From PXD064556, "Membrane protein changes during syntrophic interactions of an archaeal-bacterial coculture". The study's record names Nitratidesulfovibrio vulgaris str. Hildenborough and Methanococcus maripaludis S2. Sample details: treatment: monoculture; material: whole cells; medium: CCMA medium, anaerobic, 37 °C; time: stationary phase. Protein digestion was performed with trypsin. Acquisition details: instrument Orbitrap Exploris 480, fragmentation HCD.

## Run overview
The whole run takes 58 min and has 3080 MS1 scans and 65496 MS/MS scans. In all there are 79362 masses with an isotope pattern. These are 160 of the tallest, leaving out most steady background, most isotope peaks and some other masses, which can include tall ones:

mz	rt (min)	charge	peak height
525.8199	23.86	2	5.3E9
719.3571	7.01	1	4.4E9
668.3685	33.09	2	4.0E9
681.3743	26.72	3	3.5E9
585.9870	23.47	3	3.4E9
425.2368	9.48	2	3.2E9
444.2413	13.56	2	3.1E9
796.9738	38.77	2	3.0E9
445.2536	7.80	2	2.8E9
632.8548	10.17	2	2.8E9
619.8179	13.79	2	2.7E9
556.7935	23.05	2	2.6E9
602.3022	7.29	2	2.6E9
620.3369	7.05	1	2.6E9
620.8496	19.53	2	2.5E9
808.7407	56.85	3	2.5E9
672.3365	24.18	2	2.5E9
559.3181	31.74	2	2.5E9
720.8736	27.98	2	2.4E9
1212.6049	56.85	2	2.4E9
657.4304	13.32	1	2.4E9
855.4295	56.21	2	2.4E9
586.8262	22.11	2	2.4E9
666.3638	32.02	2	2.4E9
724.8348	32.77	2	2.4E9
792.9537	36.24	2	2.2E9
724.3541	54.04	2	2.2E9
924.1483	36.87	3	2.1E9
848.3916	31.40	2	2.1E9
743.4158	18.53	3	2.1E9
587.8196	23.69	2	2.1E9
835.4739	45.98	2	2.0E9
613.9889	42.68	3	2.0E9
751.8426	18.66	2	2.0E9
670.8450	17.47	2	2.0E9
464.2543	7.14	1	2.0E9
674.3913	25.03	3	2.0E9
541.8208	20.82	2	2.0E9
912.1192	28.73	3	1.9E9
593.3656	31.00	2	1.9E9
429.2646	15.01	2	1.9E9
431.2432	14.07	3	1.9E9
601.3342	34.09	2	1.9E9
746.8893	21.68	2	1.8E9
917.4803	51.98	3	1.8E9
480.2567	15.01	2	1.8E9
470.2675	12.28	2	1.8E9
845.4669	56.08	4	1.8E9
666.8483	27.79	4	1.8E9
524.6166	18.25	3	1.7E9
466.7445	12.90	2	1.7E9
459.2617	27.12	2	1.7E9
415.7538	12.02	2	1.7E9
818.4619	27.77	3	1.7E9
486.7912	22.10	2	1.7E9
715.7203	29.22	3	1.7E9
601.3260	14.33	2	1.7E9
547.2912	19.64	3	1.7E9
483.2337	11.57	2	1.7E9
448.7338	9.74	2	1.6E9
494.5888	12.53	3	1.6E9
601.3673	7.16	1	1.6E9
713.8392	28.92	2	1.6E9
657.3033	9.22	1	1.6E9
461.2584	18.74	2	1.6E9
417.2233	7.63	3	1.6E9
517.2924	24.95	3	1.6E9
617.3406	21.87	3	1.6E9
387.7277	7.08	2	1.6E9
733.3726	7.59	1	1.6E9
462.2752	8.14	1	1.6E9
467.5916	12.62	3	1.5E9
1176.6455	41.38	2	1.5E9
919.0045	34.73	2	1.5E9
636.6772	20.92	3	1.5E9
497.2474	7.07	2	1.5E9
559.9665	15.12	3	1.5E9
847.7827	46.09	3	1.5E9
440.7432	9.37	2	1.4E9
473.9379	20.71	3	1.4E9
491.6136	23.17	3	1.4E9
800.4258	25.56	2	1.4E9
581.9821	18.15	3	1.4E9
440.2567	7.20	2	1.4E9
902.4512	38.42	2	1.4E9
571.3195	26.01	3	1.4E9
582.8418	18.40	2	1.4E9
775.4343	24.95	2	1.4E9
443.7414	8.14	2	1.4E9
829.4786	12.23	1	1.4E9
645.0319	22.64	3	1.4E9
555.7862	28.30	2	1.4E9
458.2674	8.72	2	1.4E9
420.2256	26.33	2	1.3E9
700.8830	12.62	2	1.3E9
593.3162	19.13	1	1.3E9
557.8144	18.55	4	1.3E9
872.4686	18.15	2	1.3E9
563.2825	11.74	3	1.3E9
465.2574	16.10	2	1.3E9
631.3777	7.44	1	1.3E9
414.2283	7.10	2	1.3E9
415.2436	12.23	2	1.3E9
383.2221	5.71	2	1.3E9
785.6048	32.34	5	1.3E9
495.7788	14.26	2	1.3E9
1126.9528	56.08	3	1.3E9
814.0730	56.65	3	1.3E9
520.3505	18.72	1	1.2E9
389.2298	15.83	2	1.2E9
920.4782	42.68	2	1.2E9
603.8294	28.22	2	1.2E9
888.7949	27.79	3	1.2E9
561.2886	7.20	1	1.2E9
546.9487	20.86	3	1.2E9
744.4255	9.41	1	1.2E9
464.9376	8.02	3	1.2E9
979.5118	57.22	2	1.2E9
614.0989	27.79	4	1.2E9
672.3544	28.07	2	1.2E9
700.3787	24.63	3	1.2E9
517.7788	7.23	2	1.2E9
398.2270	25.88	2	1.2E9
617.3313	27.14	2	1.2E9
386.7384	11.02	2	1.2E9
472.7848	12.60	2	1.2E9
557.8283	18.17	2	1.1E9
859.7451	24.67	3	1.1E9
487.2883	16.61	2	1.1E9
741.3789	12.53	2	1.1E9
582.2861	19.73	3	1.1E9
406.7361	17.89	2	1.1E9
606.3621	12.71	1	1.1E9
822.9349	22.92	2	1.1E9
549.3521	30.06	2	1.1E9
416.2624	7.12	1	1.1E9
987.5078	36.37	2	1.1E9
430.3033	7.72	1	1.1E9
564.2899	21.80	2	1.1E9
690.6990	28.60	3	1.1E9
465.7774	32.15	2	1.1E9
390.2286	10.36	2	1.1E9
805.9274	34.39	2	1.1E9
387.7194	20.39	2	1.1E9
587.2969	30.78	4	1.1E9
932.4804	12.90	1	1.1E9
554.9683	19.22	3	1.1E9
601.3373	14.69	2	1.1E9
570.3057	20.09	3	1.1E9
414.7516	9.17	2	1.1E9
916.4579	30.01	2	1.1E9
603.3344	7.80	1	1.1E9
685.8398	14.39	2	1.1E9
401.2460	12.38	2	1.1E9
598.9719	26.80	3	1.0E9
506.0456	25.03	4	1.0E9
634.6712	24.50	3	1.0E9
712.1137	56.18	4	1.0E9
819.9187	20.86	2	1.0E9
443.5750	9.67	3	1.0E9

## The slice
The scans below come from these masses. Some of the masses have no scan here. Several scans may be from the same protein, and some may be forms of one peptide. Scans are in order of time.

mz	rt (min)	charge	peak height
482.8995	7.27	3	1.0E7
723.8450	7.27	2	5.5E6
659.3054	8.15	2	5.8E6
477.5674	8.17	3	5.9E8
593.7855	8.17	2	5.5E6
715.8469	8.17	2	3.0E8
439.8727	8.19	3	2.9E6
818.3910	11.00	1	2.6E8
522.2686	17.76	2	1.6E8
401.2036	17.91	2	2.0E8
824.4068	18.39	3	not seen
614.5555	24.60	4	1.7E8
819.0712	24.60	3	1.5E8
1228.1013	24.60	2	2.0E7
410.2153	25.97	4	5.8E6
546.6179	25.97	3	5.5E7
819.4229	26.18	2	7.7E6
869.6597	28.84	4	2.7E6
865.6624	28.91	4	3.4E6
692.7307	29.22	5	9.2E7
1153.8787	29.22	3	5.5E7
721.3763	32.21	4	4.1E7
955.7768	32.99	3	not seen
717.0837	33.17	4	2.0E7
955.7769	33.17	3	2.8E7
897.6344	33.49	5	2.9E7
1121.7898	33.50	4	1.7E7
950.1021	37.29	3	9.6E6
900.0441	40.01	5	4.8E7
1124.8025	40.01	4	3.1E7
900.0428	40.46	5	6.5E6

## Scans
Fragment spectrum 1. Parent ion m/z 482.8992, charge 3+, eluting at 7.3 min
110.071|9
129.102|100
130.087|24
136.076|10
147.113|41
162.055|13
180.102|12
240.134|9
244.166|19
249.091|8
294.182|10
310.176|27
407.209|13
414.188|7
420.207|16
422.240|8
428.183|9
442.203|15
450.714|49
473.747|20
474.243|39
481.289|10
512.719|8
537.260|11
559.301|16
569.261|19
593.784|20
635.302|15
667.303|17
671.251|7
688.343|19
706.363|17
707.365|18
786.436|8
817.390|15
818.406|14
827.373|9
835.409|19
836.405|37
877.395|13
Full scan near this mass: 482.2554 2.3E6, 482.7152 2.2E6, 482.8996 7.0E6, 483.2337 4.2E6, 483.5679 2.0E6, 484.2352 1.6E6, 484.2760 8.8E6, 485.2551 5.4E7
Peptide call: IM[+15.9949]GHRQPGEDYK
Certainty: 90%
Lower-ranked matches: -
Fragment matches: 129.10: y1-H2O, 147.11: y1, 310.18: y2, 130.09: y1-NH3, 593.78: y10²⁺, 569.26: b10²⁺, 667.30: y11²⁺, 635.30: y11-CH4SO²⁺, 818.41: b7-H2O, 136.08: imm. Y, 110.07: imm. H

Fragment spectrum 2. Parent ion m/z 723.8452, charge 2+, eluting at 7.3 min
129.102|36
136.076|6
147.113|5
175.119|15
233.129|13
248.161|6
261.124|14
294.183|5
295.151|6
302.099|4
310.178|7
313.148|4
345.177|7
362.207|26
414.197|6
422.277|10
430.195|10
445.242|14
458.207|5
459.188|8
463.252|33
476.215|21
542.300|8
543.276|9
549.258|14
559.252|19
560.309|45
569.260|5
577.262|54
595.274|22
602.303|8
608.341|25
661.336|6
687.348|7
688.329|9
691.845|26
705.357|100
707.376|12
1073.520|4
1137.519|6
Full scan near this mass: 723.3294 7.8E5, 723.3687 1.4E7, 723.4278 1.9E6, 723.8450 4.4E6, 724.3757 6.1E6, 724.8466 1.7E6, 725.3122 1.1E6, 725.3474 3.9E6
Same neutral mass as scan 1, in a different charge state and at about the same time. Recurring here: that scan's b10²⁺, y1 and y2.
Peptide call: IM[+15.9949]GHRQPGEDYK
Certainty: 90%
Lower-ranked matches: -
Fragment matches: 129.10: y1-H2O, 691.85: precursor-CH4SO²⁺, 261.12: b2, 233.13: a2, 310.18: y2, 136.08: imm. Y, 1137.52: b10, 147.11: y1, 569.26: b10²⁺, 1073.52: b10-CH4SO

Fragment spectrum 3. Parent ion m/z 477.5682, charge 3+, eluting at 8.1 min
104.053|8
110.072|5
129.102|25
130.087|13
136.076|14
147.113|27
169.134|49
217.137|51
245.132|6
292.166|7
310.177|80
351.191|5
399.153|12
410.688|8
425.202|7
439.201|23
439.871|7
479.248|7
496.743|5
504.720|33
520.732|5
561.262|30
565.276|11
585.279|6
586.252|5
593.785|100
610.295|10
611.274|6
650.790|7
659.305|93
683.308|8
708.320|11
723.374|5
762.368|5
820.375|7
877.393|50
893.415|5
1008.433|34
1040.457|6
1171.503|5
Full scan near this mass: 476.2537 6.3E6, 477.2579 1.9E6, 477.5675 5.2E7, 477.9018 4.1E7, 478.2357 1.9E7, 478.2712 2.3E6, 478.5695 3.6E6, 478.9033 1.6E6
Against scan 1, this peptide measures about 15.99 Da lighter. Recurring here: that scan's y1, y2 and y10²⁺. Shifted by that mass, divided by the ion's charge: scan 1's b10²⁺ to 561.26, y11²⁺ to 659.31.
Peptide call: IMGHRQPGEDYK
Certainty: 99%
Lower-ranked matches: -
Fragment matches: 593.79: y10²⁺, 659.31: y11²⁺, 310.18: y2, 217.14: a2, 561.26: b10²⁺, 147.11: y1, 129.10: y1-H2O, 136.08: imm. Y, 130.09: y1-NH3, 399.15: internal-PGED, 708.32: y6, 565.28: y9²⁺, 104.05: imm. M, 425.20: y3, 439.87: y11³⁺, 650.79: y11-NH3²⁺, 479.25: internal-GHRQ, 292.17: y2-H2O, 245.13: b2, 611.27: y5, 496.74: y8²⁺, 351.19: internal-GHR, 723.37: b6, 110.07: imm. H

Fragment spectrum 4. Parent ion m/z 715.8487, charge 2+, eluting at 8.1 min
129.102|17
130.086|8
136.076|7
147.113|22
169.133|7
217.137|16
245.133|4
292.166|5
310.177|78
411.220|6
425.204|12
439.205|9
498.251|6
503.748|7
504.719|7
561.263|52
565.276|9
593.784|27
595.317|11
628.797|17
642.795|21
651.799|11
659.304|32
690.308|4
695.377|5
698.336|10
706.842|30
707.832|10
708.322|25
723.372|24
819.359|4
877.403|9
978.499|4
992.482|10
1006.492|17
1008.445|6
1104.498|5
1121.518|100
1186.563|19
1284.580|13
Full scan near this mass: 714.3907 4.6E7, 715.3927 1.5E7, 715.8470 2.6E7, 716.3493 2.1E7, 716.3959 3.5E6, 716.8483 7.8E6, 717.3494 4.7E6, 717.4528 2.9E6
Same neutral mass as scan 3, in a different charge state and at about the same time. Shared peaks include that scan's b10²⁺, y1, y2, y3, y6, y9²⁺, y10²⁺ and y11²⁺.
Peptide call: IMGHRQPGEDYK
Certainty: 99%
Lower-ranked matches: -
Fragment matches: 1121.52: b10, 310.18: y2, 561.26: b10²⁺, 659.30: y11²⁺, 706.84: precursor-H2O²⁺, 593.78: y10²⁺, 708.32: y6, 723.37: b6, 147.11: y1, 642.80: b11²⁺, 1186.56: y10, 129.10: y1-H2O, 1006.49: b9, 217.14: a2, 1284.58: b11, 425.20: y3, 595.32: b5, 992.48: y8, 565.28: y9²⁺, 130.09: y1-NH3, 136.08: imm. Y, 503.75: b9²⁺, 1104.50: b10-NH3, 695.38: a6, 292.17: y2-H2O, 690.31: y6-H2O, 245.13: b2, 978.50: a9, 819.36: y7-NH3

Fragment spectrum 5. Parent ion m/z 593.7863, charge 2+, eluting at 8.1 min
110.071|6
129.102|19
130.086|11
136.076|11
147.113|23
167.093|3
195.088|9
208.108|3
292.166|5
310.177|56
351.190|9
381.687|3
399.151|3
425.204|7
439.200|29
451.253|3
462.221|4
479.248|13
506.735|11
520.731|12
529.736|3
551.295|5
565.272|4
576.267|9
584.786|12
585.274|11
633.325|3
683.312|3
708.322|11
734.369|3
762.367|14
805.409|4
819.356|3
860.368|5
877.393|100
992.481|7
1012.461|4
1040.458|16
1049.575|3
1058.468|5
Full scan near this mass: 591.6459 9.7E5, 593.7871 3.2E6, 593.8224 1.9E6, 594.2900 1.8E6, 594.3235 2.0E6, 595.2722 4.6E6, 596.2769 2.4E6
Compared with scan 3, this peptide measures about 244.12 Da lighter. The two peak together, so the shorter may have broken off the longer in the ion source. The peaks in common include scan 3's y1, y2, y3, y6 and y9²⁺. Shifted by that mass, divided by the ion's charge: scan 3's b6 to 479.25 (b4 here), b10²⁺ to 439.20 (b8²⁺ here).
Peptide call: GHRQPGEDYK
Certainty: 99%
Lower-ranked matches: -
Fragment matches: 877.39: b8, 310.18: y2, 439.20: b8²⁺, 147.11: y1, 129.10: y1-H2O, 1040.46: b9, 762.37: b7, 479.25: b4, 520.73: b9²⁺, 585.27: precursor-NH3²⁺, 708.32: y6, 130.09: y1-NH3, 136.08: imm. Y, 195.09: b2, 351.19: b3, 992.48: y8, 425.20: y3, 110.07: imm. H, 860.37: b8-NH3, 292.17: y2-H2O, 565.27: y9²⁺, 1012.46: a9, 462.22: b4-NH3, 633.33: b6, 734.37: a7, 399.15: internal-PGED, 819.36: y7-NH3, 167.09: a2, 451.25: a4, 381.69: b7²⁺

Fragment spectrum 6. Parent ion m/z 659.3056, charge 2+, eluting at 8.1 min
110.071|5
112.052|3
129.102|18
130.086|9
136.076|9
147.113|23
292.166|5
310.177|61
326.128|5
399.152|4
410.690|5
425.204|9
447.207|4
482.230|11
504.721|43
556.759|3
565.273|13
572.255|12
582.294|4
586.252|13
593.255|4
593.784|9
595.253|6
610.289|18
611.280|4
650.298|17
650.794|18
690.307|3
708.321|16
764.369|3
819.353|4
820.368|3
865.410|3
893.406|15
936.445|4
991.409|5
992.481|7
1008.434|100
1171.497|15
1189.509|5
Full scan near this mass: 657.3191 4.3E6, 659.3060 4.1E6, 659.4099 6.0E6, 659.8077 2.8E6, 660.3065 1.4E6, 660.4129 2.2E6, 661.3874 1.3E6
Relative to scan 3, this peptide measures about 113.09 Da lighter. The two peak together, so the shorter may have broken off the longer in the ion source. Shared peaks include scan 3's y1, y2, y3, y6, y9²⁺ and y10²⁺. Shifted by that mass, divided by the ion's charge: scan 3's b6 to 610.29 (b5 here), b10²⁺ to 504.72 (b9²⁺ here).
Peptide call: MGHRQPGEDYK
Certainty: 99%
Lower-ranked matches: -
Fragment matches: 1008.43: b9, 310.18: y2, 504.72: b9²⁺, 147.11: y1, 129.10: y1-H2O, 610.29: b5, 650.79: precursor-NH3²⁺, 650.30: precursor-H2O²⁺, 708.32: y6, 1171.50: b10, 893.41: b8, 586.25: b10²⁺, 565.27: y9²⁺, 482.23: b4, 136.08: imm. Y, 130.09: y1-NH3, 425.20: y3, 593.78: y10²⁺, 992.48: y8, 292.17: y2-H2O, 991.41: b9-NH3, 110.07: imm. H, 326.13: b3, 819.35: y7-NH3, 582.29: a5, 399.15: internal-PGED, 447.21: b8²⁺, 865.41: a8, 556.76: y9-NH3²⁺, 764.37: b7

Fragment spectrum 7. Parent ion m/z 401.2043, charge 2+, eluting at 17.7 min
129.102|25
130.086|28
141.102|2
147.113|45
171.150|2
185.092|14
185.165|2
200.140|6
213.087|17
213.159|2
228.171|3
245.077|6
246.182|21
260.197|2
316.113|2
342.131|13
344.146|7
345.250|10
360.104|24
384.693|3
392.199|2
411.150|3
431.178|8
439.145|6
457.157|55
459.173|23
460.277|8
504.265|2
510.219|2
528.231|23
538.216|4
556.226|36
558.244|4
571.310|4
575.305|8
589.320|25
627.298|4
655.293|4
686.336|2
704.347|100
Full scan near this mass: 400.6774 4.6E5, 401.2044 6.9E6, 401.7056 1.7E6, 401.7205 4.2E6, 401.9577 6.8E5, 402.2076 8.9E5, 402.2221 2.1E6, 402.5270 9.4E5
Peptide call: PDEDVVK
Certainty: 99%
Lower-ranked matches: -
Fragment matches: 704.35: y6, 457.16: b4, 147.11: y1, 556.23: b5, 130.09: y1-NH3, 129.10: y1-H2O, 589.32: y5, 360.10: internal-DED, 528.23: a5, 459.17: internal-DEDV, 246.18: y2, 213.09: b2, 185.09: a2, 342.13: b3, 345.25: y3, 460.28: y4, 344.15: internal-EDV, 439.15: b4-H2O, 245.08: internal-DE, 627.30: a6, 538.22: b5-H2O, 571.31: y5-H2O, 655.29: b6, 228.17: y2-H2O, 392.20: precursor-H2O²⁺, 686.34: y6-H2O

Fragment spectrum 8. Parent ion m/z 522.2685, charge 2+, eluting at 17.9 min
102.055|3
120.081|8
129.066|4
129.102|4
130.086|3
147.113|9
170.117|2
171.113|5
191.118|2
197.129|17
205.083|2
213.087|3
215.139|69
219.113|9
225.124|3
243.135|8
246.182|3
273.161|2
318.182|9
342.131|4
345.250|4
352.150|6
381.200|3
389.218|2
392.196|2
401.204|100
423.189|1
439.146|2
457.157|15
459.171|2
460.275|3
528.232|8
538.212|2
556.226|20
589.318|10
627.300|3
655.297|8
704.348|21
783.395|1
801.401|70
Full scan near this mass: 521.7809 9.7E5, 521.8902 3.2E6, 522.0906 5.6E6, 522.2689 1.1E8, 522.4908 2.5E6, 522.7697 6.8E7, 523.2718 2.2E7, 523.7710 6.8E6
Compared with scan 7, this peptide measures about 242.13 Da heavier. The peaks in common include scan 7's y1, y2, y3, y4, y5 and y6.
Peptide call: EIPDEDVVK
Certainty: 99%
Lower-ranked matches: -
Fragment matches: 401.20: y7²⁺, 801.40: y7, 215.14: a2, 704.35: y6, 556.23: internal-PDEDV, 457.16: internal-PDED, 589.32: y5, 147.11: y1, 655.30: internal-PDEDVV, 243.14: b2, 342.13: internal-PDE, 345.25: y3, 129.10: y1-H2O, 225.12: b2-H2O, 213.09: internal-PD, 460.28: y4, 130.09: y1-NH3, 246.18: y2, 102.06: a1, 459.17: internal-DEDV, 392.20: y7-H2O²⁺, 783.40: y7-H2O

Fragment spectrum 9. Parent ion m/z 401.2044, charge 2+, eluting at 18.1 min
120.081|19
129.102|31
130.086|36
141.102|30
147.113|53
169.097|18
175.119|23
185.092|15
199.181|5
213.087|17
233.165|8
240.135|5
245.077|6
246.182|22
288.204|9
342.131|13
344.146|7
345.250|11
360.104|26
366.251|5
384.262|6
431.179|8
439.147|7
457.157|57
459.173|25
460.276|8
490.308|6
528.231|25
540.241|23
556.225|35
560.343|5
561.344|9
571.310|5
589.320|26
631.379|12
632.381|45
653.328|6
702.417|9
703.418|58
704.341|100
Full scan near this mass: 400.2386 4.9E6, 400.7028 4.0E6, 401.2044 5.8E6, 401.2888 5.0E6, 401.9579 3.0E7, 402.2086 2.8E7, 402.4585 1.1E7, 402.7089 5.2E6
The same precursor as scan 7 and at about the same time. Recurring here: scan 7's b4, b5, y1, y2, y3, y4, y5 and y6.
Peptide call: PDEDVVK
Certainty: 99%
Lower-ranked matches: -
Fragment matches: 704.34: y6, 457.16: b4, 147.11: y1, 130.09: y1-NH3, 556.23: b5, 129.10: y1-H2O, 360.10: internal-DED, 589.32: y5, 528.23: a5, 459.17: internal-DEDV, 246.18: y2, 213.09: b2, 185.09: a2, 342.13: b3, 345.25: y3, 460.28: y4, 344.15: internal-EDV, 439.15: b4-H2O, 245.08: internal-DE, 571.31: y5-H2O

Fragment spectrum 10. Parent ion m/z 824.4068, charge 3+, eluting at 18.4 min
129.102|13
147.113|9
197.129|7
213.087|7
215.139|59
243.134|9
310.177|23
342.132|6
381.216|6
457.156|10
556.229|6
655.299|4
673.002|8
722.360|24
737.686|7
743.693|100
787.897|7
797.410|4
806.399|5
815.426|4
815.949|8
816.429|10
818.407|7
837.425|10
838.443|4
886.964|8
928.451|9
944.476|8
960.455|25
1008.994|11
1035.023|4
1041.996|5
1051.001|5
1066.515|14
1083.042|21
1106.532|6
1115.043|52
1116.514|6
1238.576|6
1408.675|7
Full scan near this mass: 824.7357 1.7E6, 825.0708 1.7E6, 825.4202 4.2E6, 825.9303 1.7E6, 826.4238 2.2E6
Against scan 8, this peptide measures about 1427.68 Da heavier. Recurring here: scan 8's b2 and y1. Moved by the same mass, divided by the ion's charge: scan 8's y7²⁺ to 1115.04 (y19²⁺ here).
Peptide call: EIPDEDVVKIM[+15.9949]GHRQPGEDYK
Certainty: 99%
Lower-ranked matches: -
Fragment matches: 743.69: y19³⁺, 215.14: a2, 1115.04: y19²⁺, 310.18: y2, 1083.04: y19-CH4SO²⁺, 1066.52: y18²⁺, 129.10: y1-H2O, 1008.99: y17²⁺, 457.16: internal-PDED, 837.43: y14²⁺, 243.13: b2, 147.11: y1, 944.48: y16²⁺, 886.96: y15²⁺, 213.09: internal-PD, 818.41: b14²⁺, 787.90: y13²⁺, 342.13: internal-PDE, 1106.53: y19-NH3²⁺, 556.23: internal-PDEDV, 655.30: internal-PDEDVV

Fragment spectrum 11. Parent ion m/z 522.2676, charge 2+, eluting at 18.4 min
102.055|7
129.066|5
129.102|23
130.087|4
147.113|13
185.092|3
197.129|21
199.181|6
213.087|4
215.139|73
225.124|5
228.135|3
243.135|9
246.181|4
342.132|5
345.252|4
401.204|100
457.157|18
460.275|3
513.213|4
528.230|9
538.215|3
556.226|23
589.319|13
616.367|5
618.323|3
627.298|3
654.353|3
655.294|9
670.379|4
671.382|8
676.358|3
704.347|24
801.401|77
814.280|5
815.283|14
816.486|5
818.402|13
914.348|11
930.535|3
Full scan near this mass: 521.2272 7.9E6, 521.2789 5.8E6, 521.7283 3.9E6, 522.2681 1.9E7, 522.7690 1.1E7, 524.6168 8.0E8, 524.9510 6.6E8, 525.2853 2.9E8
The same precursor as scan 8. Recurring here: that scan's y1, y2, y3, y4, y5, y6, y7 and y7²⁺.
Peptide call: EIPDEDVVK
Certainty: 99%
Lower-ranked matches: -
Fragment matches: 401.20: y7²⁺, 801.40: y7, 215.14: a2, 704.35: y6, 556.23: internal-PDEDV, 129.10: y1-H2O, 457.16: internal-PDED, 147.11: y1, 589.32: y5, 243.14: b2, 655.29: internal-PDEDVV, 102.06: a1, 225.12: b2-H2O, 342.13: internal-PDE, 345.25: y3, 213.09: internal-PD, 130.09: y1-NH3, 246.18: y2, 460.28: y4, 185.09: internal-PD-CO

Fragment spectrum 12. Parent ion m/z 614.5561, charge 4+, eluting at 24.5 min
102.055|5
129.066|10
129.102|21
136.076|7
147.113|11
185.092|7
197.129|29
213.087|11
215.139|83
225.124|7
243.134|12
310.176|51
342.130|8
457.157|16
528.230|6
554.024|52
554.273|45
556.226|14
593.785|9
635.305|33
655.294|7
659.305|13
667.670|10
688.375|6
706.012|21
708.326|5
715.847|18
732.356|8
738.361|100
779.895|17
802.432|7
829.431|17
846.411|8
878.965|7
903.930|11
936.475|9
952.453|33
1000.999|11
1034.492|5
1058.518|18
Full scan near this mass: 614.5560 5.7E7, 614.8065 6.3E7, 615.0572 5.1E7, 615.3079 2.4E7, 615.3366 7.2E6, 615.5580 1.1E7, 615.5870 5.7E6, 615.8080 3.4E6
Compared with scan 10, this peptide measures about 16.00 Da lighter. Shared peaks include that scan's b2, y1 and y2. Moved by the same mass, divided by the ion's charge: that scan's y13²⁺ to 779.90, y14²⁺ to 829.43, y15²⁺ to 878.97, y16²⁺ to 936.48, y17²⁺ to 1001.00.
Peptide call: EIPDEDVVKIMGHRQPGEDYK
Certainty: 99%
Lower-ranked matches: -
Fragment matches: 738.36: y19³⁺, 215.14: a2, 554.02: y19⁴⁺, 310.18: y2, 554.27: y19⁴⁺ iso1, 706.01: y18³⁺, 129.10: y1-H2O, 715.85: y12²⁺, 1058.52: y18²⁺, 779.90: y13²⁺, 829.43: y14²⁺, 457.16: internal-PDED, 556.23: internal-PDEDV, 659.31: y11²⁺, 243.13: b2, 213.09: internal-PD, 147.11: y1, 1001.00: y17²⁺, 667.67: y17³⁺, 593.79: y10²⁺, 936.48: y16²⁺, 342.13: internal-PDE, 136.08: imm. Y, 185.09: internal-PD-CO, 225.12: b2-H2O, 655.29: internal-PDEDVV, 878.97: y15²⁺, 708.33: y6, 102.06: a1

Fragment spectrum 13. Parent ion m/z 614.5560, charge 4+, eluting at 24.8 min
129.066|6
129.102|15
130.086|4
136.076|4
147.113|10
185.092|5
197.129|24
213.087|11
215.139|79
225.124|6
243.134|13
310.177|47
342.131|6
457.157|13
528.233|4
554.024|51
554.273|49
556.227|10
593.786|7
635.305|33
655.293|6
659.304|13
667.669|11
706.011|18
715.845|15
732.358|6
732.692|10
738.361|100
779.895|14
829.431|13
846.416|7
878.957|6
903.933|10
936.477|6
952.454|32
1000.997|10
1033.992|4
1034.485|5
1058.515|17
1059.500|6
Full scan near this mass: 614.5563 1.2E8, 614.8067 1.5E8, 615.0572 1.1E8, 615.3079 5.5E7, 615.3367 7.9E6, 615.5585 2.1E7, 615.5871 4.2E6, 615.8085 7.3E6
The same precursor as scan 12 and at about the same time. Recurring here: scan 12's y15²⁺, y16²⁺, y17²⁺, y17³⁺, y18²⁺, y18³⁺, y19³⁺ and y19⁴⁺.
Peptide call: EIPDEDVVKIMGHRQPGEDYK
Certainty: 99%
Lower-ranked matches: -
Fragment matches: 738.36: y19³⁺, 215.14: a2, 554.02: y19⁴⁺, 554.27: y19⁴⁺ iso1, 310.18: y2, 706.01: y18³⁺, 1058.52: y18²⁺, 129.10: y1-H2O, 715.85: y12²⁺, 779.90: y13²⁺, 829.43: y14²⁺, 243.13: b2, 659.30: y11²⁺, 457.16: internal-PDED, 213.09: internal-PD, 667.67: y17³⁺, 556.23: internal-PDEDV, 1001.00: y17²⁺, 147.11: y1, 593.79: y10²⁺, 655.29: internal-PDEDVV, 732.36: b13²⁺, 342.13: internal-PDE, 225.12: b2-H2O, 878.96: y15²⁺, 936.48: y16²⁺, 185.09: internal-PD-CO, 136.08: imm. Y, 130.09: y1-NH3

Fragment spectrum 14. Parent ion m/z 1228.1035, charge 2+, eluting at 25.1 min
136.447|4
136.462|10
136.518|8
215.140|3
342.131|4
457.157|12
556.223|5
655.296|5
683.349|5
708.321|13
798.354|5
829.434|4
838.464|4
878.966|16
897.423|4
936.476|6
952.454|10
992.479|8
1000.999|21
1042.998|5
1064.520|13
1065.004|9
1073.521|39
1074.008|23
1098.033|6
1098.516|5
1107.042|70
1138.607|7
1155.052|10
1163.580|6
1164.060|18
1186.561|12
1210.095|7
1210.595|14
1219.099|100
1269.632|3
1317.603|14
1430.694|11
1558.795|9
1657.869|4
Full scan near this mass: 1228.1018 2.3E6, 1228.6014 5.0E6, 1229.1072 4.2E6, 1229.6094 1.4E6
Same neutral mass as scan 13, at another charge and at about the same time. Shared peaks include scan 13's y14²⁺, y15²⁺, y16²⁺ and y17²⁺.
Peptide call: EIPDEDVVKIMGHRQPGEDYK
Certainty: 99%
Lower-ranked matches: -
Fragment matches: 1219.10: precursor-H2O²⁺, 1107.04: y19²⁺, 1073.52: b19²⁺, 1001.00: y17²⁺, 878.97: y15²⁺, 1317.60: y11, 708.32: y6, 1064.52: b19-H2O²⁺, 457.16: internal-PDED, 1186.56: y10, 1430.69: y12, 1155.05: b20²⁺, 1065.00: b19-NH3²⁺, 1558.80: y13, 992.48: y8, 1138.61: b10, 1098.03: y19-H2O²⁺, 1163.58: y20²⁺, 936.48: y16²⁺, 1098.52: y19-NH3²⁺, 556.22: internal-PDEDV, 798.35: b7, 655.30: internal-PDEDVV, 1657.87: y14, 342.13: internal-PDE, 897.42: b8, 829.43: y14²⁺, 1269.63: b11, 215.14: a2

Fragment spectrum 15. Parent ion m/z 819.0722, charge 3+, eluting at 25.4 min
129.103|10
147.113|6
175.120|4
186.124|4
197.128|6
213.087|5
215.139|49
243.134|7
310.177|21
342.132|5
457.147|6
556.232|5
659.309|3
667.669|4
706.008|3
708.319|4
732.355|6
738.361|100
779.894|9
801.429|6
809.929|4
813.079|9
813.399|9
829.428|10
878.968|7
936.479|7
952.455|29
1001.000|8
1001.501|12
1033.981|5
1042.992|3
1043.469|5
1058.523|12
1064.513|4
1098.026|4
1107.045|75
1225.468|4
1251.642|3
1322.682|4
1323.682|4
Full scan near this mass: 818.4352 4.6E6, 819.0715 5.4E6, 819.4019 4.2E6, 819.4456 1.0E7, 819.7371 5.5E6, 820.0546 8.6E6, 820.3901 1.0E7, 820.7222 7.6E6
The same neutral mass as scan 13, in a different charge state. The peaks in common include that scan's y13²⁺, y14²⁺, y15²⁺, y16²⁺, y17²⁺, y18²⁺, y18³⁺ and y19³⁺.
Peptide call: EIPDEDVVKIMGHRQPGEDYK
Certainty: 99%
Lower-ranked matches: -
Fragment matches: 738.36: y19³⁺, 1107.05: y19²⁺, 215.14: a2, 310.18: y2, 1001.50: y17²⁺ iso1, 1058.52: y18²⁺, 129.10: y1-H2O, 829.43: y14²⁺, 779.89: y13²⁺, 813.40: precursor-NH3³⁺, 1001.00: y17²⁺, 243.13: b2, 878.97: y15²⁺, 936.48: y16²⁺, 732.36: b13²⁺, 147.11: y1, 342.13: internal-PDE, 213.09: internal-PD, 1098.03: y19-H2O²⁺, 708.32: y6, 1064.51: b19-H2O²⁺, 1251.64: b11-H2O, 659.31: y11²⁺, 706.01: y18³⁺

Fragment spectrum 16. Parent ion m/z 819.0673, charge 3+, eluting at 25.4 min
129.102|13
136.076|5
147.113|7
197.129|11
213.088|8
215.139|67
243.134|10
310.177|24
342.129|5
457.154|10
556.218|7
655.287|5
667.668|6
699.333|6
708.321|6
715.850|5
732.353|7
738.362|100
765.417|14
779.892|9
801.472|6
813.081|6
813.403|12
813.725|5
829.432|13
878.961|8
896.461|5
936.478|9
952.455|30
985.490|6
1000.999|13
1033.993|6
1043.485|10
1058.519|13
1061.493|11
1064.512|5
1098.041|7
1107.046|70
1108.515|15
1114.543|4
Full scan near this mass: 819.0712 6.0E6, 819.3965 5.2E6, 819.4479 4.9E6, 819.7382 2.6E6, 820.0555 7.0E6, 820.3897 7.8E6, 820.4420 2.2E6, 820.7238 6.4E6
Same neutral mass as scan 14, at another charge and at about the same time. The peaks in common include that scan's y6, y14²⁺, y15²⁺, y16²⁺, y17²⁺ and y19²⁺.
Peptide call: EIPDEDVVKIMGHRQPGEDYK
Certainty: 90%
Lower-ranked matches: -
Fragment matches: 738.36: y19³⁺, 1107.05: y19²⁺, 215.14: a2, 310.18: y2, 1058.52: y18²⁺, 1001.00: y17²⁺, 129.10: y1-H2O, 829.43: y14²⁺, 813.40: precursor-NH3³⁺, 457.15: internal-PDED, 243.13: b2, 936.48: y16²⁺, 779.89: y13²⁺, 213.09: internal-PD, 878.96: y15²⁺, 1098.04: y19-H2O²⁺, 147.11: y1, 732.35: b13²⁺, 708.32: y6, 715.85: y12²⁺, 342.13: internal-PDE, 1064.51: b19-H2O²⁺, 136.08: imm. Y

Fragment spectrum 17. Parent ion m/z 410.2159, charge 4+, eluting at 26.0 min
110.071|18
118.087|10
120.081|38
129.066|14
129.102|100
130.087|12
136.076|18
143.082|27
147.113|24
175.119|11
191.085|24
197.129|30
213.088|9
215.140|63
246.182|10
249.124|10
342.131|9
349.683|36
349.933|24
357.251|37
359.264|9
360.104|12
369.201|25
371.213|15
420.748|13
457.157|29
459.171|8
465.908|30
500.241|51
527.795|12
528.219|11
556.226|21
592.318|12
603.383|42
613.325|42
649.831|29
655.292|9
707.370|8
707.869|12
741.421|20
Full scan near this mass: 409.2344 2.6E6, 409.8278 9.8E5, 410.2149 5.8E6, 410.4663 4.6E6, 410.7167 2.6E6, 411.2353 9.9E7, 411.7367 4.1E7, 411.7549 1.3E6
Against scan 16, this peptide measures about 817.35 Da lighter. Shifted by that mass, divided by the ion's charge: that scan's y13²⁺ to 371.21 (y6²⁺ here), y14²⁺ to 420.75 (y7²⁺ here), y16²⁺ to 527.80 (y9²⁺ here), y17²⁺ to 592.32 (y10²⁺ here), y18²⁺ to 649.83 (y11²⁺ here).
Peptide call: EIPDEDVVKIMGHR
Certainty: 99%
Lower-ranked matches: -
Fragment matches: 215.14: a2, 500.24: y4, 613.33: y5, 349.68: y12⁴⁺, 465.91: y12³⁺, 457.16: internal-PDED, 649.83: y11²⁺, 369.20: y3, 349.93: y12⁴⁺ iso1, 556.23: internal-PDEDV, 741.42: y6, 110.07: imm. H, 371.21: y6²⁺, 420.75: y7²⁺, 592.32: y10²⁺, 527.80: y9²⁺, 360.10: internal-DED, 175.12: y1, 342.13: internal-PDE, 655.29: internal-PDEDVV, 459.17: internal-DEDV

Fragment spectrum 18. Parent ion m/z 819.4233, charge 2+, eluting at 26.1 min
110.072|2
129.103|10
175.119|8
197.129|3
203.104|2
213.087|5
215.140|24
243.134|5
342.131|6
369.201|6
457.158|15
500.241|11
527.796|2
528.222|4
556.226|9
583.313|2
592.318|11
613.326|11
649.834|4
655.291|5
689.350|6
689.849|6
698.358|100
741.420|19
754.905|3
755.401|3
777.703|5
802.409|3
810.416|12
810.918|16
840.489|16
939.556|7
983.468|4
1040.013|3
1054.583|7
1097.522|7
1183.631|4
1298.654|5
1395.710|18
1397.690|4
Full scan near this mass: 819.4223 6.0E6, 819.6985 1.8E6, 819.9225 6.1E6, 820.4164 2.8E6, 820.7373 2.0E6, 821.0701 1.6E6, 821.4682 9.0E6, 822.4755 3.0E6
The same neutral mass as scan 17, at another charge and at about the same time. Recurring here: that scan's y1, y3, y4, y5, y6, y9²⁺, y10²⁺ and y11²⁺.
Peptide call: EIPDEDVVKIMGHR
Certainty: 99%
Lower-ranked matches: -
Fragment matches: 698.36: y12²⁺, 215.14: a2, 741.42: y6, 1395.71: y12, 840.49: y7, 810.92: precursor-H2O²⁺ iso1, 457.16: internal-PDED, 810.42: precursor-H2O²⁺, 613.33: y5, 500.24: y4, 592.32: y10²⁺, 556.23: internal-PDEDV, 175.12: y1, 939.56: y8, 1054.58: y9, 369.20: y3, 342.13: internal-PDE, 689.85: y12-NH3²⁺, 689.35: y12-H2O²⁺, 213.09: internal-PD, 655.29: internal-PDEDVV, 1298.65: y11, 243.13: b2, 1183.63: y10, 649.83: y11²⁺, 755.40: y13²⁺ iso1, 754.91: y13²⁺, 527.80: y9²⁺, 110.07: imm. H, 583.31: y10-H2O²⁺

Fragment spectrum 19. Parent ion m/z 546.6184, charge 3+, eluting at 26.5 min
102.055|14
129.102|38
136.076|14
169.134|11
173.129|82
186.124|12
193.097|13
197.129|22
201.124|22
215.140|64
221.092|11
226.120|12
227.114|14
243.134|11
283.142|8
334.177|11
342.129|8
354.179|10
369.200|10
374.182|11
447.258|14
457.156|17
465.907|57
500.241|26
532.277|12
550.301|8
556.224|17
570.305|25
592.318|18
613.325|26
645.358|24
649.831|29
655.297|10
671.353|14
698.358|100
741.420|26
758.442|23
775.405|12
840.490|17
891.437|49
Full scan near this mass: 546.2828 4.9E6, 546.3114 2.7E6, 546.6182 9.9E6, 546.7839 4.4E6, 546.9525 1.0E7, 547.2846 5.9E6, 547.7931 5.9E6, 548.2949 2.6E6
Same neutral mass as scan 17, at another charge and at about the same time. The peaks in common include that scan's y3, y4, y5, y6, y10²⁺, y11²⁺ and y12³⁺.
Peptide call: EIPDEDVVKIMGHR
Certainty: 99%
Lower-ranked matches: -
Fragment matches: 698.36: y12²⁺, 215.14: a2, 465.91: y12³⁺, 649.83: y11²⁺, 500.24: y4, 741.42: y6, 613.33: y5, 592.32: y10²⁺, 556.22: internal-PDEDV, 840.49: y7, 457.16: internal-PDED, 102.06: a1, 243.13: b2, 655.30: internal-PDEDVV, 369.20: y3, 342.13: internal-PDE
Likely also present: GYILIEAANK [z=2] - 221.09: b2, 334.18: b3, 447.26: b4, 532.28: y5, 645.36: y6, 758.44: y7

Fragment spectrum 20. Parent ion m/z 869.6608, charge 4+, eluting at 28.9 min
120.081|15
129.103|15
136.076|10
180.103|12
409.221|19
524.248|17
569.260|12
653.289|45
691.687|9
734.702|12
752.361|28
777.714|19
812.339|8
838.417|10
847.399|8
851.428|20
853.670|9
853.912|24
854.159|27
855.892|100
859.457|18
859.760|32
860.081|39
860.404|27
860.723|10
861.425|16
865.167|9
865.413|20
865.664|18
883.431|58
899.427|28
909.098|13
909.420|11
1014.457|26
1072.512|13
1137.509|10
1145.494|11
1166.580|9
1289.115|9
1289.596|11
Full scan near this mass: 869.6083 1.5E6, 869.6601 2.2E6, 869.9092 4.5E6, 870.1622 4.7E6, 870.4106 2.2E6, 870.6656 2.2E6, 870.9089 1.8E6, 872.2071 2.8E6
Peptide call: IM[+15.9949]GHRQPGEDYKTVHPPLEEMDFVEDYAR
Certainty: 90%
Lower-ranked matches: -
Fragment matches: 855.89: y14²⁺, 883.43: b15²⁺, 653.29: y5, 752.36: y6, 899.43: y7, 1014.46: y8, 865.41: precursor-NH3⁴⁺, 409.22: y3, 777.71: b20³⁺, 865.66: precursor-NH3⁴⁺ iso1, 524.25: y4, 120.08: imm. F, 1072.51: y27³⁺, 569.26: b10²⁺, 734.70: b19³⁺, 1145.49: y9, 1137.51: b10, 136.08: imm. Y, 1289.12: b22²⁺, 691.69: b18³⁺, 865.17: precursor-H2O⁴⁺

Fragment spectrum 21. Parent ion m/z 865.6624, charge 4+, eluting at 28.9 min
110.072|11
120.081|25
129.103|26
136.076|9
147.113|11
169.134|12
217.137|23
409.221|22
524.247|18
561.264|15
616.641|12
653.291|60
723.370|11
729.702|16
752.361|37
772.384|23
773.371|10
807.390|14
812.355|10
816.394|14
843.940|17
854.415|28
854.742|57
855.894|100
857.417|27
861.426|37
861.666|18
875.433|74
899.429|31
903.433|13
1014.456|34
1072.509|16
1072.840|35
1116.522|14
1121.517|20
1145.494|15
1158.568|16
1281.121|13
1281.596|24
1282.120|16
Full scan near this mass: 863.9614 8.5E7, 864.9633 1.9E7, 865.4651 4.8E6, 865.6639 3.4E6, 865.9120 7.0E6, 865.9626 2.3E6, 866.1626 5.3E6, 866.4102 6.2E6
Relative to scan 20, the neutral mass is about 15.99 Da lighter. The peaks in common include that scan's y4, y5, y6, y7, y8, y9, y14²⁺ and y27³⁺. Moved by the same mass, divided by the ion's charge: scan 20's b10 to 1121.52, b10²⁺ to 561.26, b15²⁺ to 875.43, b20³⁺ to 772.38, b22²⁺ to 1281.12.
Peptide call: IMGHRQPGEDYKTVHPPLEEMDFVEDYAR
Certainty: 90%
Lower-ranked matches: -
Fragment matches: 855.89: y14²⁺, 875.43: b15²⁺, 653.29: y5, 854.74: b22³⁺ iso1, 752.36: y6, 1072.84: y27³⁺ iso1, 1014.46: y8, 899.43: y7, 854.42: b22³⁺, 120.08: imm. F, 217.14: a2, 772.38: b20³⁺, 409.22: y3, 1121.52: b10, 524.25: y4, 1072.51: y27³⁺, 561.26: b10²⁺, 1145.49: y9, 1281.12: b22²⁺, 903.43: b23³⁺, 110.07: imm. H, 723.37: b6, 136.08: imm. Y

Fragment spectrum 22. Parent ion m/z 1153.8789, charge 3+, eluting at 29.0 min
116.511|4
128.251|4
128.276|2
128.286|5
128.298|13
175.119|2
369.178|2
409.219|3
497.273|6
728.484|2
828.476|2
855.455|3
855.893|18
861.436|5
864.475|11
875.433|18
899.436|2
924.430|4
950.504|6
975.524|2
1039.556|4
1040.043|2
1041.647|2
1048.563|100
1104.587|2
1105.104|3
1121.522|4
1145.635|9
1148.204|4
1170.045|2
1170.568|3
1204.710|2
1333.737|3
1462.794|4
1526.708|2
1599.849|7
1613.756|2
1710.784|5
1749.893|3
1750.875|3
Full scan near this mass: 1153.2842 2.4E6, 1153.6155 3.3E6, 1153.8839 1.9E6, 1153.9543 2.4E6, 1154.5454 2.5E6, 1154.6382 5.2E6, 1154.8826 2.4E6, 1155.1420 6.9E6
Same neutral mass as scan 21, in a different charge state and at about the same time. The peaks in common include scan 21's b10, b15²⁺, y3, y7 and y14²⁺.
Peptide call: IMGHRQPGEDYKTVHPPLEEMDFVEDYAR
Certainty: 60%
Lower-ranked matches: -
Fragment matches: 855.89: y14²⁺, 875.43: b15²⁺, 1710.78: y14, 924.43: y15²⁺, 1148.20: precursor-NH3³⁺, 1121.52: b10, 1749.89: b15, 409.22: y3, 899.44: y7, 1170.05: y19²⁺, 175.12: y1, 1613.76: y13
Likely also present: VIPVGDKHEEYALEVVNKLR [z=2] - 728.48: y6, 1041.65: y9, 1204.71: y10, 1462.79: y12, 1599.85: y13

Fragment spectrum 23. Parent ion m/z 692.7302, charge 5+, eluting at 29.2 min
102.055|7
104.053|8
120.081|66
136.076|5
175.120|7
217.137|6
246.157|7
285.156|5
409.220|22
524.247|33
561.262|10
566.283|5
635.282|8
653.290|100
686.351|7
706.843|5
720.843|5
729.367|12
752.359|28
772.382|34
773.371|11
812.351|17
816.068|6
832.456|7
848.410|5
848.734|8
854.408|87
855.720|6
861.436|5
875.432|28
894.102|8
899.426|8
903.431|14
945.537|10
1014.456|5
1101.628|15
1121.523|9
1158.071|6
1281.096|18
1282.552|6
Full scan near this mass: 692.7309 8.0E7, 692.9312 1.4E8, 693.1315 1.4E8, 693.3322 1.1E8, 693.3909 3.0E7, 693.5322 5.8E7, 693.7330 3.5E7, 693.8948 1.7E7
The same neutral mass as scan 21, at another charge and at about the same time. The peaks in common include that scan's b22³⁺, b23³⁺, y3, y4, y5, y6, y7 and y8.
Peptide call: IMGHRQPGEDYKTVHPPLEEMDFVEDYAR
Certainty: 99%
Lower-ranked matches: -
Fragment matches: 653.29: y5, 854.41: b22³⁺, 120.08: imm. F, 772.38: b20³⁺, 524.25: y4, 752.36: y6, 875.43: b15²⁺, 409.22: y3, 1281.10: b22²⁺, 903.43: b23³⁺, 729.37: b19³⁺, 561.26: b10²⁺, 1121.52: b10, 635.28: y5-H2O, 899.43: y7, 104.05: imm. M, 246.16: y2, 102.06: imm. E, 175.12: y1, 686.35: b18³⁺, 816.07: b21³⁺, 1158.07: b20²⁺, 217.14: a2, 566.28: internal-PPLEE, 1014.46: y8, 136.08: imm. Y, 706.84: b12²⁺
Likely also present: NAVGVISQTDILR [z=2] - 285.16: b3, 832.46: y7, 945.54: y8, 1101.63: y10

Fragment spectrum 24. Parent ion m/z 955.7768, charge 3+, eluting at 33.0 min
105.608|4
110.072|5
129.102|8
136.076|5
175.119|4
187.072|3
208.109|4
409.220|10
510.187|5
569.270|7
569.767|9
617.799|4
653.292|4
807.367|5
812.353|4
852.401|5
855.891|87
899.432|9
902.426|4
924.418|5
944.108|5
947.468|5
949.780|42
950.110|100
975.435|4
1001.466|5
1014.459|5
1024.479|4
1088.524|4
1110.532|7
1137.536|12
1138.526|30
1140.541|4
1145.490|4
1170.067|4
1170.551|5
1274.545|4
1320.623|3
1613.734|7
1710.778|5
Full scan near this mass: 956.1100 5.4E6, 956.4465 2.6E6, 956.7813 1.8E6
Relative to scan 23, the neutral mass is about 594.31 Da lighter. The peaks in common include scan 23's y1, y3, y5, y7 and y8.
Peptide call: QPGEDYKTVHPPLEEMDFVEDYAR
Certainty: 99%
Lower-ranked matches: -
Fragment matches: 950.11: precursor-NH3³⁺, 855.89: y14²⁺, 949.78: precursor-H2O³⁺, 1138.53: b10-NH3, 1137.54: b10-H2O, 409.22: y3, 899.43: y7, 569.77: b10-NH3²⁺, 569.27: b10-H2O²⁺, 1613.73: y13, 807.37: y13²⁺, 510.19: b5-NH3, 136.08: imm. Y, 924.42: y15²⁺, 852.40: b15-NH3²⁺, 110.07: imm. H, 1710.78: y14, 1014.46: y8, 1001.47: b9-NH3, 175.12: y1, 1145.49: y9, 1088.52: y18²⁺, 653.29: y5, 1024.48: y17²⁺, 1274.55: y10, 208.11: b2-H2O, 975.44: b17-NH3²⁺, 1170.07: y19²⁺, 617.80: b11-H2O²⁺, 187.07: internal-GE, 1320.62: y22²⁺

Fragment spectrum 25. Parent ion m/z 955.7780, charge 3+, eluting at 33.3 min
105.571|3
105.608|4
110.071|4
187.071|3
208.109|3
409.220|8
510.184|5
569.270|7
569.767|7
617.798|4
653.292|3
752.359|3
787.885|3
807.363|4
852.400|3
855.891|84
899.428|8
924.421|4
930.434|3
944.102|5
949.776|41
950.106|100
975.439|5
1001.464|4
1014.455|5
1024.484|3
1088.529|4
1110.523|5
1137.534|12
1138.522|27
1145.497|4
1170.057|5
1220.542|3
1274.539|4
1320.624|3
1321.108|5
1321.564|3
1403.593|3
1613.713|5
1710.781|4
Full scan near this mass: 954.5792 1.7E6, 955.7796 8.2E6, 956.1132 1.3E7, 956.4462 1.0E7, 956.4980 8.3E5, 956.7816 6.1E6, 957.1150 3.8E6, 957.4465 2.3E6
The same precursor as scan 24 and at about the same time. Shared peaks include that scan's y13, y13²⁺, y14, y14²⁺, y15²⁺, y17²⁺, y18²⁺ and y19²⁺.
Peptide call: QPGEDYKTVHPPLEEMDFVEDYAR
Certainty: 99%
Lower-ranked matches: -
Fragment matches: 950.11: precursor-NH3³⁺, 855.89: y14²⁺, 949.78: precursor-H2O³⁺, 1138.52: b10-NH3, 1137.53: b10-H2O, 409.22: y3, 899.43: y7, 569.77: b10-NH3²⁺, 569.27: b10-H2O²⁺, 1613.71: y13, 1014.46: y8, 1170.06: y19²⁺, 510.18: b5-NH3, 975.44: b17-NH3²⁺, 1001.46: b9-NH3, 1710.78: y14, 807.36: y13²⁺, 110.07: imm. H, 1145.50: y9, 1274.54: y10, 617.80: b11-H2O²⁺, 924.42: y15²⁺, 1088.53: y18²⁺, 653.29: y5, 208.11: b2-H2O, 1024.48: y17²⁺, 1403.59: y11, 187.07: internal-GE, 852.40: b15-NH3²⁺, 752.36: y6, 1220.54: b21-NH3²⁺, 787.89: b14-NH3²⁺

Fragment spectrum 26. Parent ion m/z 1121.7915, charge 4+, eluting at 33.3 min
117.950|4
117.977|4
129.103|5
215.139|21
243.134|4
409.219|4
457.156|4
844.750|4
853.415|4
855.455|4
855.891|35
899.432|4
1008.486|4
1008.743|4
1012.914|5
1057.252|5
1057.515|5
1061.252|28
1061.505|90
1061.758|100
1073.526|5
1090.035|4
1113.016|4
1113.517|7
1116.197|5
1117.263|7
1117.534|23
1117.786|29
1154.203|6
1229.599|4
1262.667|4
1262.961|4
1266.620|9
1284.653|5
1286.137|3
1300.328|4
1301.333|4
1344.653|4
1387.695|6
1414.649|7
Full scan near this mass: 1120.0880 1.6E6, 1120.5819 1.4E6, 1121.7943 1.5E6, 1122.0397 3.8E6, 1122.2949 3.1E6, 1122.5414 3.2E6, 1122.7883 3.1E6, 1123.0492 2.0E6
Relative to scan 21, the neutral mass is about 1024.52 Da heavier. Shared peaks include that scan's y3, y7 and y14²⁺. Moved by the same mass, divided by the ion's charge: that scan's b10²⁺ to 1073.53 (b19²⁺ here), b15²⁺ to 1387.70 (b24²⁺ here).
Peptide call: EIPDEDVVKIMGHRQPGEDYKTVHPPLEEMDFVEDYAR
Certainty: 60%
Lower-ranked matches: -
Fragment matches: 1061.76: y36⁴⁺ iso2, 1061.51: y36⁴⁺ iso1, 855.89: y14²⁺, 1117.79: precursor-NH3⁴⁺ iso1, 1061.25: y36⁴⁺, 1117.53: precursor-NH3⁴⁺, 215.14: a2, 1414.65: y36³⁺, 1117.26: precursor-H2O⁴⁺, 1387.70: b24²⁺, 1116.20: y28³⁺, 1073.53: b19²⁺, 409.22: y3, 1229.60: y31³⁺, 243.13: b2, 1008.49: b9-NH3, 899.43: y7, 457.16: internal-PDED

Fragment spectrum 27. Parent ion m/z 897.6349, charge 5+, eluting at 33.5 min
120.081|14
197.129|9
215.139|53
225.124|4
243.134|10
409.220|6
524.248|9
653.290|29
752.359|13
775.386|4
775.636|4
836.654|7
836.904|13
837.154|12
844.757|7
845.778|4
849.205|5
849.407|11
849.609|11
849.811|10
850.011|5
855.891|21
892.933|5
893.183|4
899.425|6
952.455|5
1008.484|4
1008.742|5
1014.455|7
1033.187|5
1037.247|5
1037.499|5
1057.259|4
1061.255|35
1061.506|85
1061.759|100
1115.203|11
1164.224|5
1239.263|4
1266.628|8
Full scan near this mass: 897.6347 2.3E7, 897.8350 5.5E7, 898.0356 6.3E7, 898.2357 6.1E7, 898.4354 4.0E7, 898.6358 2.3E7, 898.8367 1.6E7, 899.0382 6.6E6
Compared with scan 21, this peptide measures about 1024.52 Da heavier. The peaks in common include that scan's y3, y4, y5, y6, y7, y8 and y14²⁺.
Peptide call: EIPDEDVVKIMGHRQPGEDYKTVHPPLEEMDFVEDYAR
Certainty: 60%
Lower-ranked matches: -
Fragment matches: 215.14: a2, 653.29: y5, 855.89: y14²⁺, 120.08: imm. F, 752.36: y6, 849.61: y36⁵⁺ iso2, 849.41: y36⁵⁺ iso1, 849.81: y36⁵⁺ iso3, 243.13: b2, 524.25: y4, 1014.46: y8, 899.43: y7, 409.22: y3, 849.21: y36⁵⁺, 1008.48: b9-NH3, 225.12: b2-H2O

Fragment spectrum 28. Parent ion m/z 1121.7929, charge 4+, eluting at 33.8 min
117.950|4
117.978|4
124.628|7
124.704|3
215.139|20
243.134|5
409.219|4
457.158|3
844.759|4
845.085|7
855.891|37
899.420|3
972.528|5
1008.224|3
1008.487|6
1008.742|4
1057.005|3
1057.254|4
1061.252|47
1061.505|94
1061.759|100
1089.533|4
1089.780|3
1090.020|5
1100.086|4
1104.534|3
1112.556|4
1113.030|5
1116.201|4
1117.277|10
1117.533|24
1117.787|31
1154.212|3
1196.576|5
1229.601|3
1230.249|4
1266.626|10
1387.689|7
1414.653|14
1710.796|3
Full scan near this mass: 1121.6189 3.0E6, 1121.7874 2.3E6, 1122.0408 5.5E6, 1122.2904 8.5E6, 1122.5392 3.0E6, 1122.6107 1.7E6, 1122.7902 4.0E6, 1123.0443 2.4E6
Compared with scan 21, this peptide measures about 1024.52 Da heavier. The peaks in common include scan 21's y3, y7 and y14²⁺. Moved by the same mass, divided by the ion's charge: that scan's b15²⁺ to 1387.69 (b24²⁺ here).
Peptide call: EIPDEDVVKIMGHRQPGEDYKTVHPPLEEMDFVEDYAR
Certainty: 60%
Lower-ranked matches: -
Fragment matches: 1061.76: y36⁴⁺ iso2, 1061.51: y36⁴⁺ iso1, 1061.25: y36⁴⁺, 855.89: y14²⁺, 1117.79: precursor-NH3⁴⁺ iso1, 1117.53: precursor-NH3⁴⁺, 215.14: a2, 1414.65: y36³⁺, 1117.28: precursor-H2O⁴⁺, 1387.69: b24²⁺, 1008.49: b9-NH3, 1196.58: y30³⁺, 243.13: b2, 1089.53: y37⁴⁺, 1116.20: y28³⁺, 409.22: y3, 899.42: y7, 1229.60: y31³⁺, 457.16: internal-PDED, 1710.80: y14, 1089.78: y37⁴⁺ iso1

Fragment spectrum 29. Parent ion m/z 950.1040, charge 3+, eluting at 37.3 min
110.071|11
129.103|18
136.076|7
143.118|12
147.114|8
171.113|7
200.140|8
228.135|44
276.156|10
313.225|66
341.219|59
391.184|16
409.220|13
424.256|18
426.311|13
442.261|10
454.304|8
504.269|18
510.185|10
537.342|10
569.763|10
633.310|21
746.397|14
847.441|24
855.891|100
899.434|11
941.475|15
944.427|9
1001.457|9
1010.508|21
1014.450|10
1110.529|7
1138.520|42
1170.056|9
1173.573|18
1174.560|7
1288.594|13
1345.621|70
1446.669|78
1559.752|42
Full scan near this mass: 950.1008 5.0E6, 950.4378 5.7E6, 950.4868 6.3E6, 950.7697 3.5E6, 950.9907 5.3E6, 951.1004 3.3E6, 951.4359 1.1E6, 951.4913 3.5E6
Compared with scan 24, the neutral mass is about 17.02 Da lighter. The peaks in common include that scan's y3, y7, y8, y14²⁺ and y19²⁺.
Peptide call: [-17.0265]-QPGEDYKTVHPPLEEMDFVEDYAR
Certainty: 90%
Lower-ranked matches: -
Fragment matches: 855.89: y14²⁺, 1138.52: b10, 409.22: y3, 899.43: y7, 110.07: imm. H, 569.76: b10²⁺, 510.19: b5, 1014.45: y8, 944.43: precursor-NH3³⁺, 1001.46: b9, 1170.06: y19²⁺, 1110.53: a10, 136.08: imm. Y
Likely also present: IGGILTGDYYTLEIDEK [z=2] - 147.11: y1, 171.11: b2, 228.14: b3, 276.16: y2, 341.22: b4, 391.18: y3, 454.30: b5, 504.27: y4, 633.31: y5, 746.40: y6, 847.44: y7, 1010.51: y8, 1173.57: y9, 1288.59: y10, 1345.62: y11, 1446.67: y12, 1559.75: y13

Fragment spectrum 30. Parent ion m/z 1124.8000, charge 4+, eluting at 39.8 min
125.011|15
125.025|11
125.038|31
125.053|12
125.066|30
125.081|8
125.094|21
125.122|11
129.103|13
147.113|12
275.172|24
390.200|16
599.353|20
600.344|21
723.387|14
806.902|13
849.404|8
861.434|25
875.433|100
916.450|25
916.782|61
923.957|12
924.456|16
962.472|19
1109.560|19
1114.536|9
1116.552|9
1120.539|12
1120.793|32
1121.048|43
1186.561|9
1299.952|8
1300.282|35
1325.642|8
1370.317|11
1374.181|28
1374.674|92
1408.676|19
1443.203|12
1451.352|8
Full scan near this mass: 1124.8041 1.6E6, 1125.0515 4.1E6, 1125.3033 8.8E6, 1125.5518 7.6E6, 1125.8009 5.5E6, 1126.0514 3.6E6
Peptide call: IMGHRQPGEDYKTVHPPLEEMDFVEDYARDLVEPLNGAK
Certainty: 60%
Lower-ranked matches: -
Fragment matches: 875.43: b15²⁺, 916.78: y24³⁺ iso1, 1121.05: precursor-NH3⁴⁺ iso2, 1300.28: b33³⁺ iso1, 1120.79: precursor-NH3⁴⁺ iso1, 1374.18: y24²⁺, 916.45: y24³⁺, 275.17: y3, 599.35: y6, 924.46: b16²⁺ iso1, 723.39: y13²⁺, 806.90: b14²⁺, 129.10: y1-H2O, 1120.54: precursor-NH3⁴⁺, 147.11: y1, 923.96: b16²⁺, 1299.95: b33³⁺, 1325.64: y23²⁺

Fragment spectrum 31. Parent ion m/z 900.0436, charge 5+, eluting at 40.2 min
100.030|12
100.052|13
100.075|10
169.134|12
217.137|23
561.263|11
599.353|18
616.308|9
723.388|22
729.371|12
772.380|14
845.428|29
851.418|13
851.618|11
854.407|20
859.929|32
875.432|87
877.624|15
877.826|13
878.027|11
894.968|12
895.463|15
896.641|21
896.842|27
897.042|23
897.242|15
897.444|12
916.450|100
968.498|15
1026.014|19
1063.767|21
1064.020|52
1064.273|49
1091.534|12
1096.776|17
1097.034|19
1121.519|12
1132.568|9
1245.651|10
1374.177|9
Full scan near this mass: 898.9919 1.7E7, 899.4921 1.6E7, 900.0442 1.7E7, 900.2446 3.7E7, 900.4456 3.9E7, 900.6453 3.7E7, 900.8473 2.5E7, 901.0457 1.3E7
Compared with scan 21, the neutral mass is about 1036.56 Da heavier. Recurring here: scan 21's b10, b10²⁺, b15²⁺, b20³⁺ and b22³⁺. Shifted by that mass, divided by the ion's charge: that scan's y14²⁺ to 1374.18 (y24²⁺ here).
Peptide call: IMGHRQPGEDYKTVHPPLEEMDFVEDYARDLVEPLNGAK
Certainty: 90%
Lower-ranked matches: -
Fragment matches: 916.45: y24³⁺, 875.43: b15²⁺, 845.43: y15²⁺, 896.84: precursor-NH3⁵⁺ iso1, 897.04: precursor-NH3⁵⁺ iso2, 217.14: a2, 723.39: y13²⁺, 896.64: precursor-NH3⁵⁺, 854.41: b22³⁺, 1026.01: y18²⁺, 599.35: y6, 968.50: y17²⁺, 897.24: precursor-NH3⁵⁺ iso3, 895.46: y16²⁺ iso1, 772.38: b20³⁺, 729.37: b19³⁺, 1091.53: y19²⁺, 1121.52: b10, 894.97: y16²⁺, 561.26: b10²⁺, 616.31: b16³⁺, 1374.18: y24²⁺

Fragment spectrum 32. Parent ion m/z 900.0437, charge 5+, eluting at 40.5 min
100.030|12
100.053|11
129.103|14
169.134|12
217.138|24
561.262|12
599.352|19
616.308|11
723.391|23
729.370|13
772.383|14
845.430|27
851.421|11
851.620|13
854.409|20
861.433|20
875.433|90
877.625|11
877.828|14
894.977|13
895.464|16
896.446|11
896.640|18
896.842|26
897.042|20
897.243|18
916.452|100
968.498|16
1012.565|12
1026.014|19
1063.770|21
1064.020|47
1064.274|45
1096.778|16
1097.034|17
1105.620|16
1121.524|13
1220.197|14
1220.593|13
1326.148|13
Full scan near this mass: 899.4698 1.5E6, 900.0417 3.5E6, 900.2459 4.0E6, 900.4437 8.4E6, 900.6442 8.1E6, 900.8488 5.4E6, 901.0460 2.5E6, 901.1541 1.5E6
The same precursor as scan 31 and at about the same time. Shared peaks include that scan's b22³⁺, y6, y13²⁺, y15²⁺, y16²⁺, y17²⁺, y18²⁺ and y24³⁺.
Peptide call: IMGHRQPGEDYKTVHPPLEEMDFVEDYARDLVEPLNGAK
Certainty: 90%
Lower-ranked matches: -
Fragment matches: 916.45: y24³⁺, 875.43: b15²⁺, 845.43: y15²⁺, 896.84: precursor-NH3⁵⁺ iso1, 217.14: a2, 723.39: y13²⁺, 854.41: b22³⁺, 897.04: precursor-NH3⁵⁺ iso2, 1026.01: y18²⁺, 599.35: y6, 897.24: precursor-NH3⁵⁺ iso3, 896.64: precursor-NH3⁵⁺, 968.50: y17²⁺, 772.38: b20³⁺, 129.10: y1-H2O, 729.37: b19³⁺, 894.98: y16²⁺, 1220.59: y21²⁺, 1121.52: b10, 561.26: b10²⁺, 616.31: b16³⁺, 896.45: precursor-H2O⁵⁺

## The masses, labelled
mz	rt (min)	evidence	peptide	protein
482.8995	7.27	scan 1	IM[+15.9949]GHRQPGEDYK	mcrG
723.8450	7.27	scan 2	IM[+15.9949]GHRQPGEDYK	mcrG
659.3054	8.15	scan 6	MGHRQPGEDYK	mcrG
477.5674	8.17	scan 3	IMGHRQPGEDYK	mcrG
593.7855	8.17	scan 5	GHRQPGEDYK	mcrG
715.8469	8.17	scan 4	IMGHRQPGEDYK	mcrG
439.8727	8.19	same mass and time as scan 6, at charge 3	MGHRQPGEDYK	mcrG
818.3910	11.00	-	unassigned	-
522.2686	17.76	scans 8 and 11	EIPDEDVVK	mcrG
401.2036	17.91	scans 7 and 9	PDEDVVK	mcrG
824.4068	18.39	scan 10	EIPDEDVVKIM[+15.9949]GHRQPGEDYK	mcrG
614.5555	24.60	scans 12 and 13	EIPDEDVVKIMGHRQPGEDYK	mcrG
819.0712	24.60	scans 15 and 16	EIPDEDVVKIMGHRQPGEDYK	mcrG
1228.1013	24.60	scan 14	EIPDEDVVKIMGHRQPGEDYK	mcrG
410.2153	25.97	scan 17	EIPDEDVVKIMGHR	mcrG
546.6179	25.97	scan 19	EIPDEDVVKIMGHR	mcrG
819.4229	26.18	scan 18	EIPDEDVVKIMGHR	mcrG
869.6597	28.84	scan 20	IM[+15.9949]GHRQPGEDYKTVHPPLEEMDFVEDYAR	mcrG
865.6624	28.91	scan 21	IMGHRQPGEDYKTVHPPLEEMDFVEDYAR	mcrG
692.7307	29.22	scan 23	IMGHRQPGEDYKTVHPPLEEMDFVEDYAR	mcrG
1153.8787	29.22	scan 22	IMGHRQPGEDYKTVHPPLEEMDFVEDYAR (uncertain)	mcrG, if the peptide is right
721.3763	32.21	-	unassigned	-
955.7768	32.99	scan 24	QPGEDYKTVHPPLEEMDFVEDYAR	mcrG
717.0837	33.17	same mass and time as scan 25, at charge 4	QPGEDYKTVHPPLEEMDFVEDYAR	mcrG
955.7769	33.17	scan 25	QPGEDYKTVHPPLEEMDFVEDYAR	mcrG
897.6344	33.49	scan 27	EIPDEDVVKIMGHRQPGEDYKTVHPPLEEMDFVEDYAR (uncertain)	mcrG, if the peptide is right
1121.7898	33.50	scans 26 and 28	EIPDEDVVKIMGHRQPGEDYKTVHPPLEEMDFVEDYAR (uncertain)	mcrG, if the peptide is right
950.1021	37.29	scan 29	[-17.0265]-QPGEDYKTVHPPLEEMDFVEDYAR	mcrG
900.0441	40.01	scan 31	IMGHRQPGEDYKTVHPPLEEMDFVEDYARDLVEPLNGAK	mcrG
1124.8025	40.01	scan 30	IMGHRQPGEDYKTVHPPLEEMDFVEDYARDLVEPLNGAK (uncertain)	mcrG, if the peptide is right
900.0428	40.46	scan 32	IMGHRQPGEDYKTVHPPLEEMDFVEDYARDLVEPLNGAK	mcrG

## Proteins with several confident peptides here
- Scans 1, 2, 3, 4, 5, 6, 7, 8, 9, 10, 11, 12, 13, 14, 15, 16, 17, 18, 19, 20, 21, 23, 24, 25, 29, 31 and 32: 10 peptides of Methyl-coenzyme M reductase subunit gamma (mcrG, Q6LWZ6). These scans cover residues 33-80 of its 260 residues. Scans 22, 26, 27, 28 and 30 may belong here too.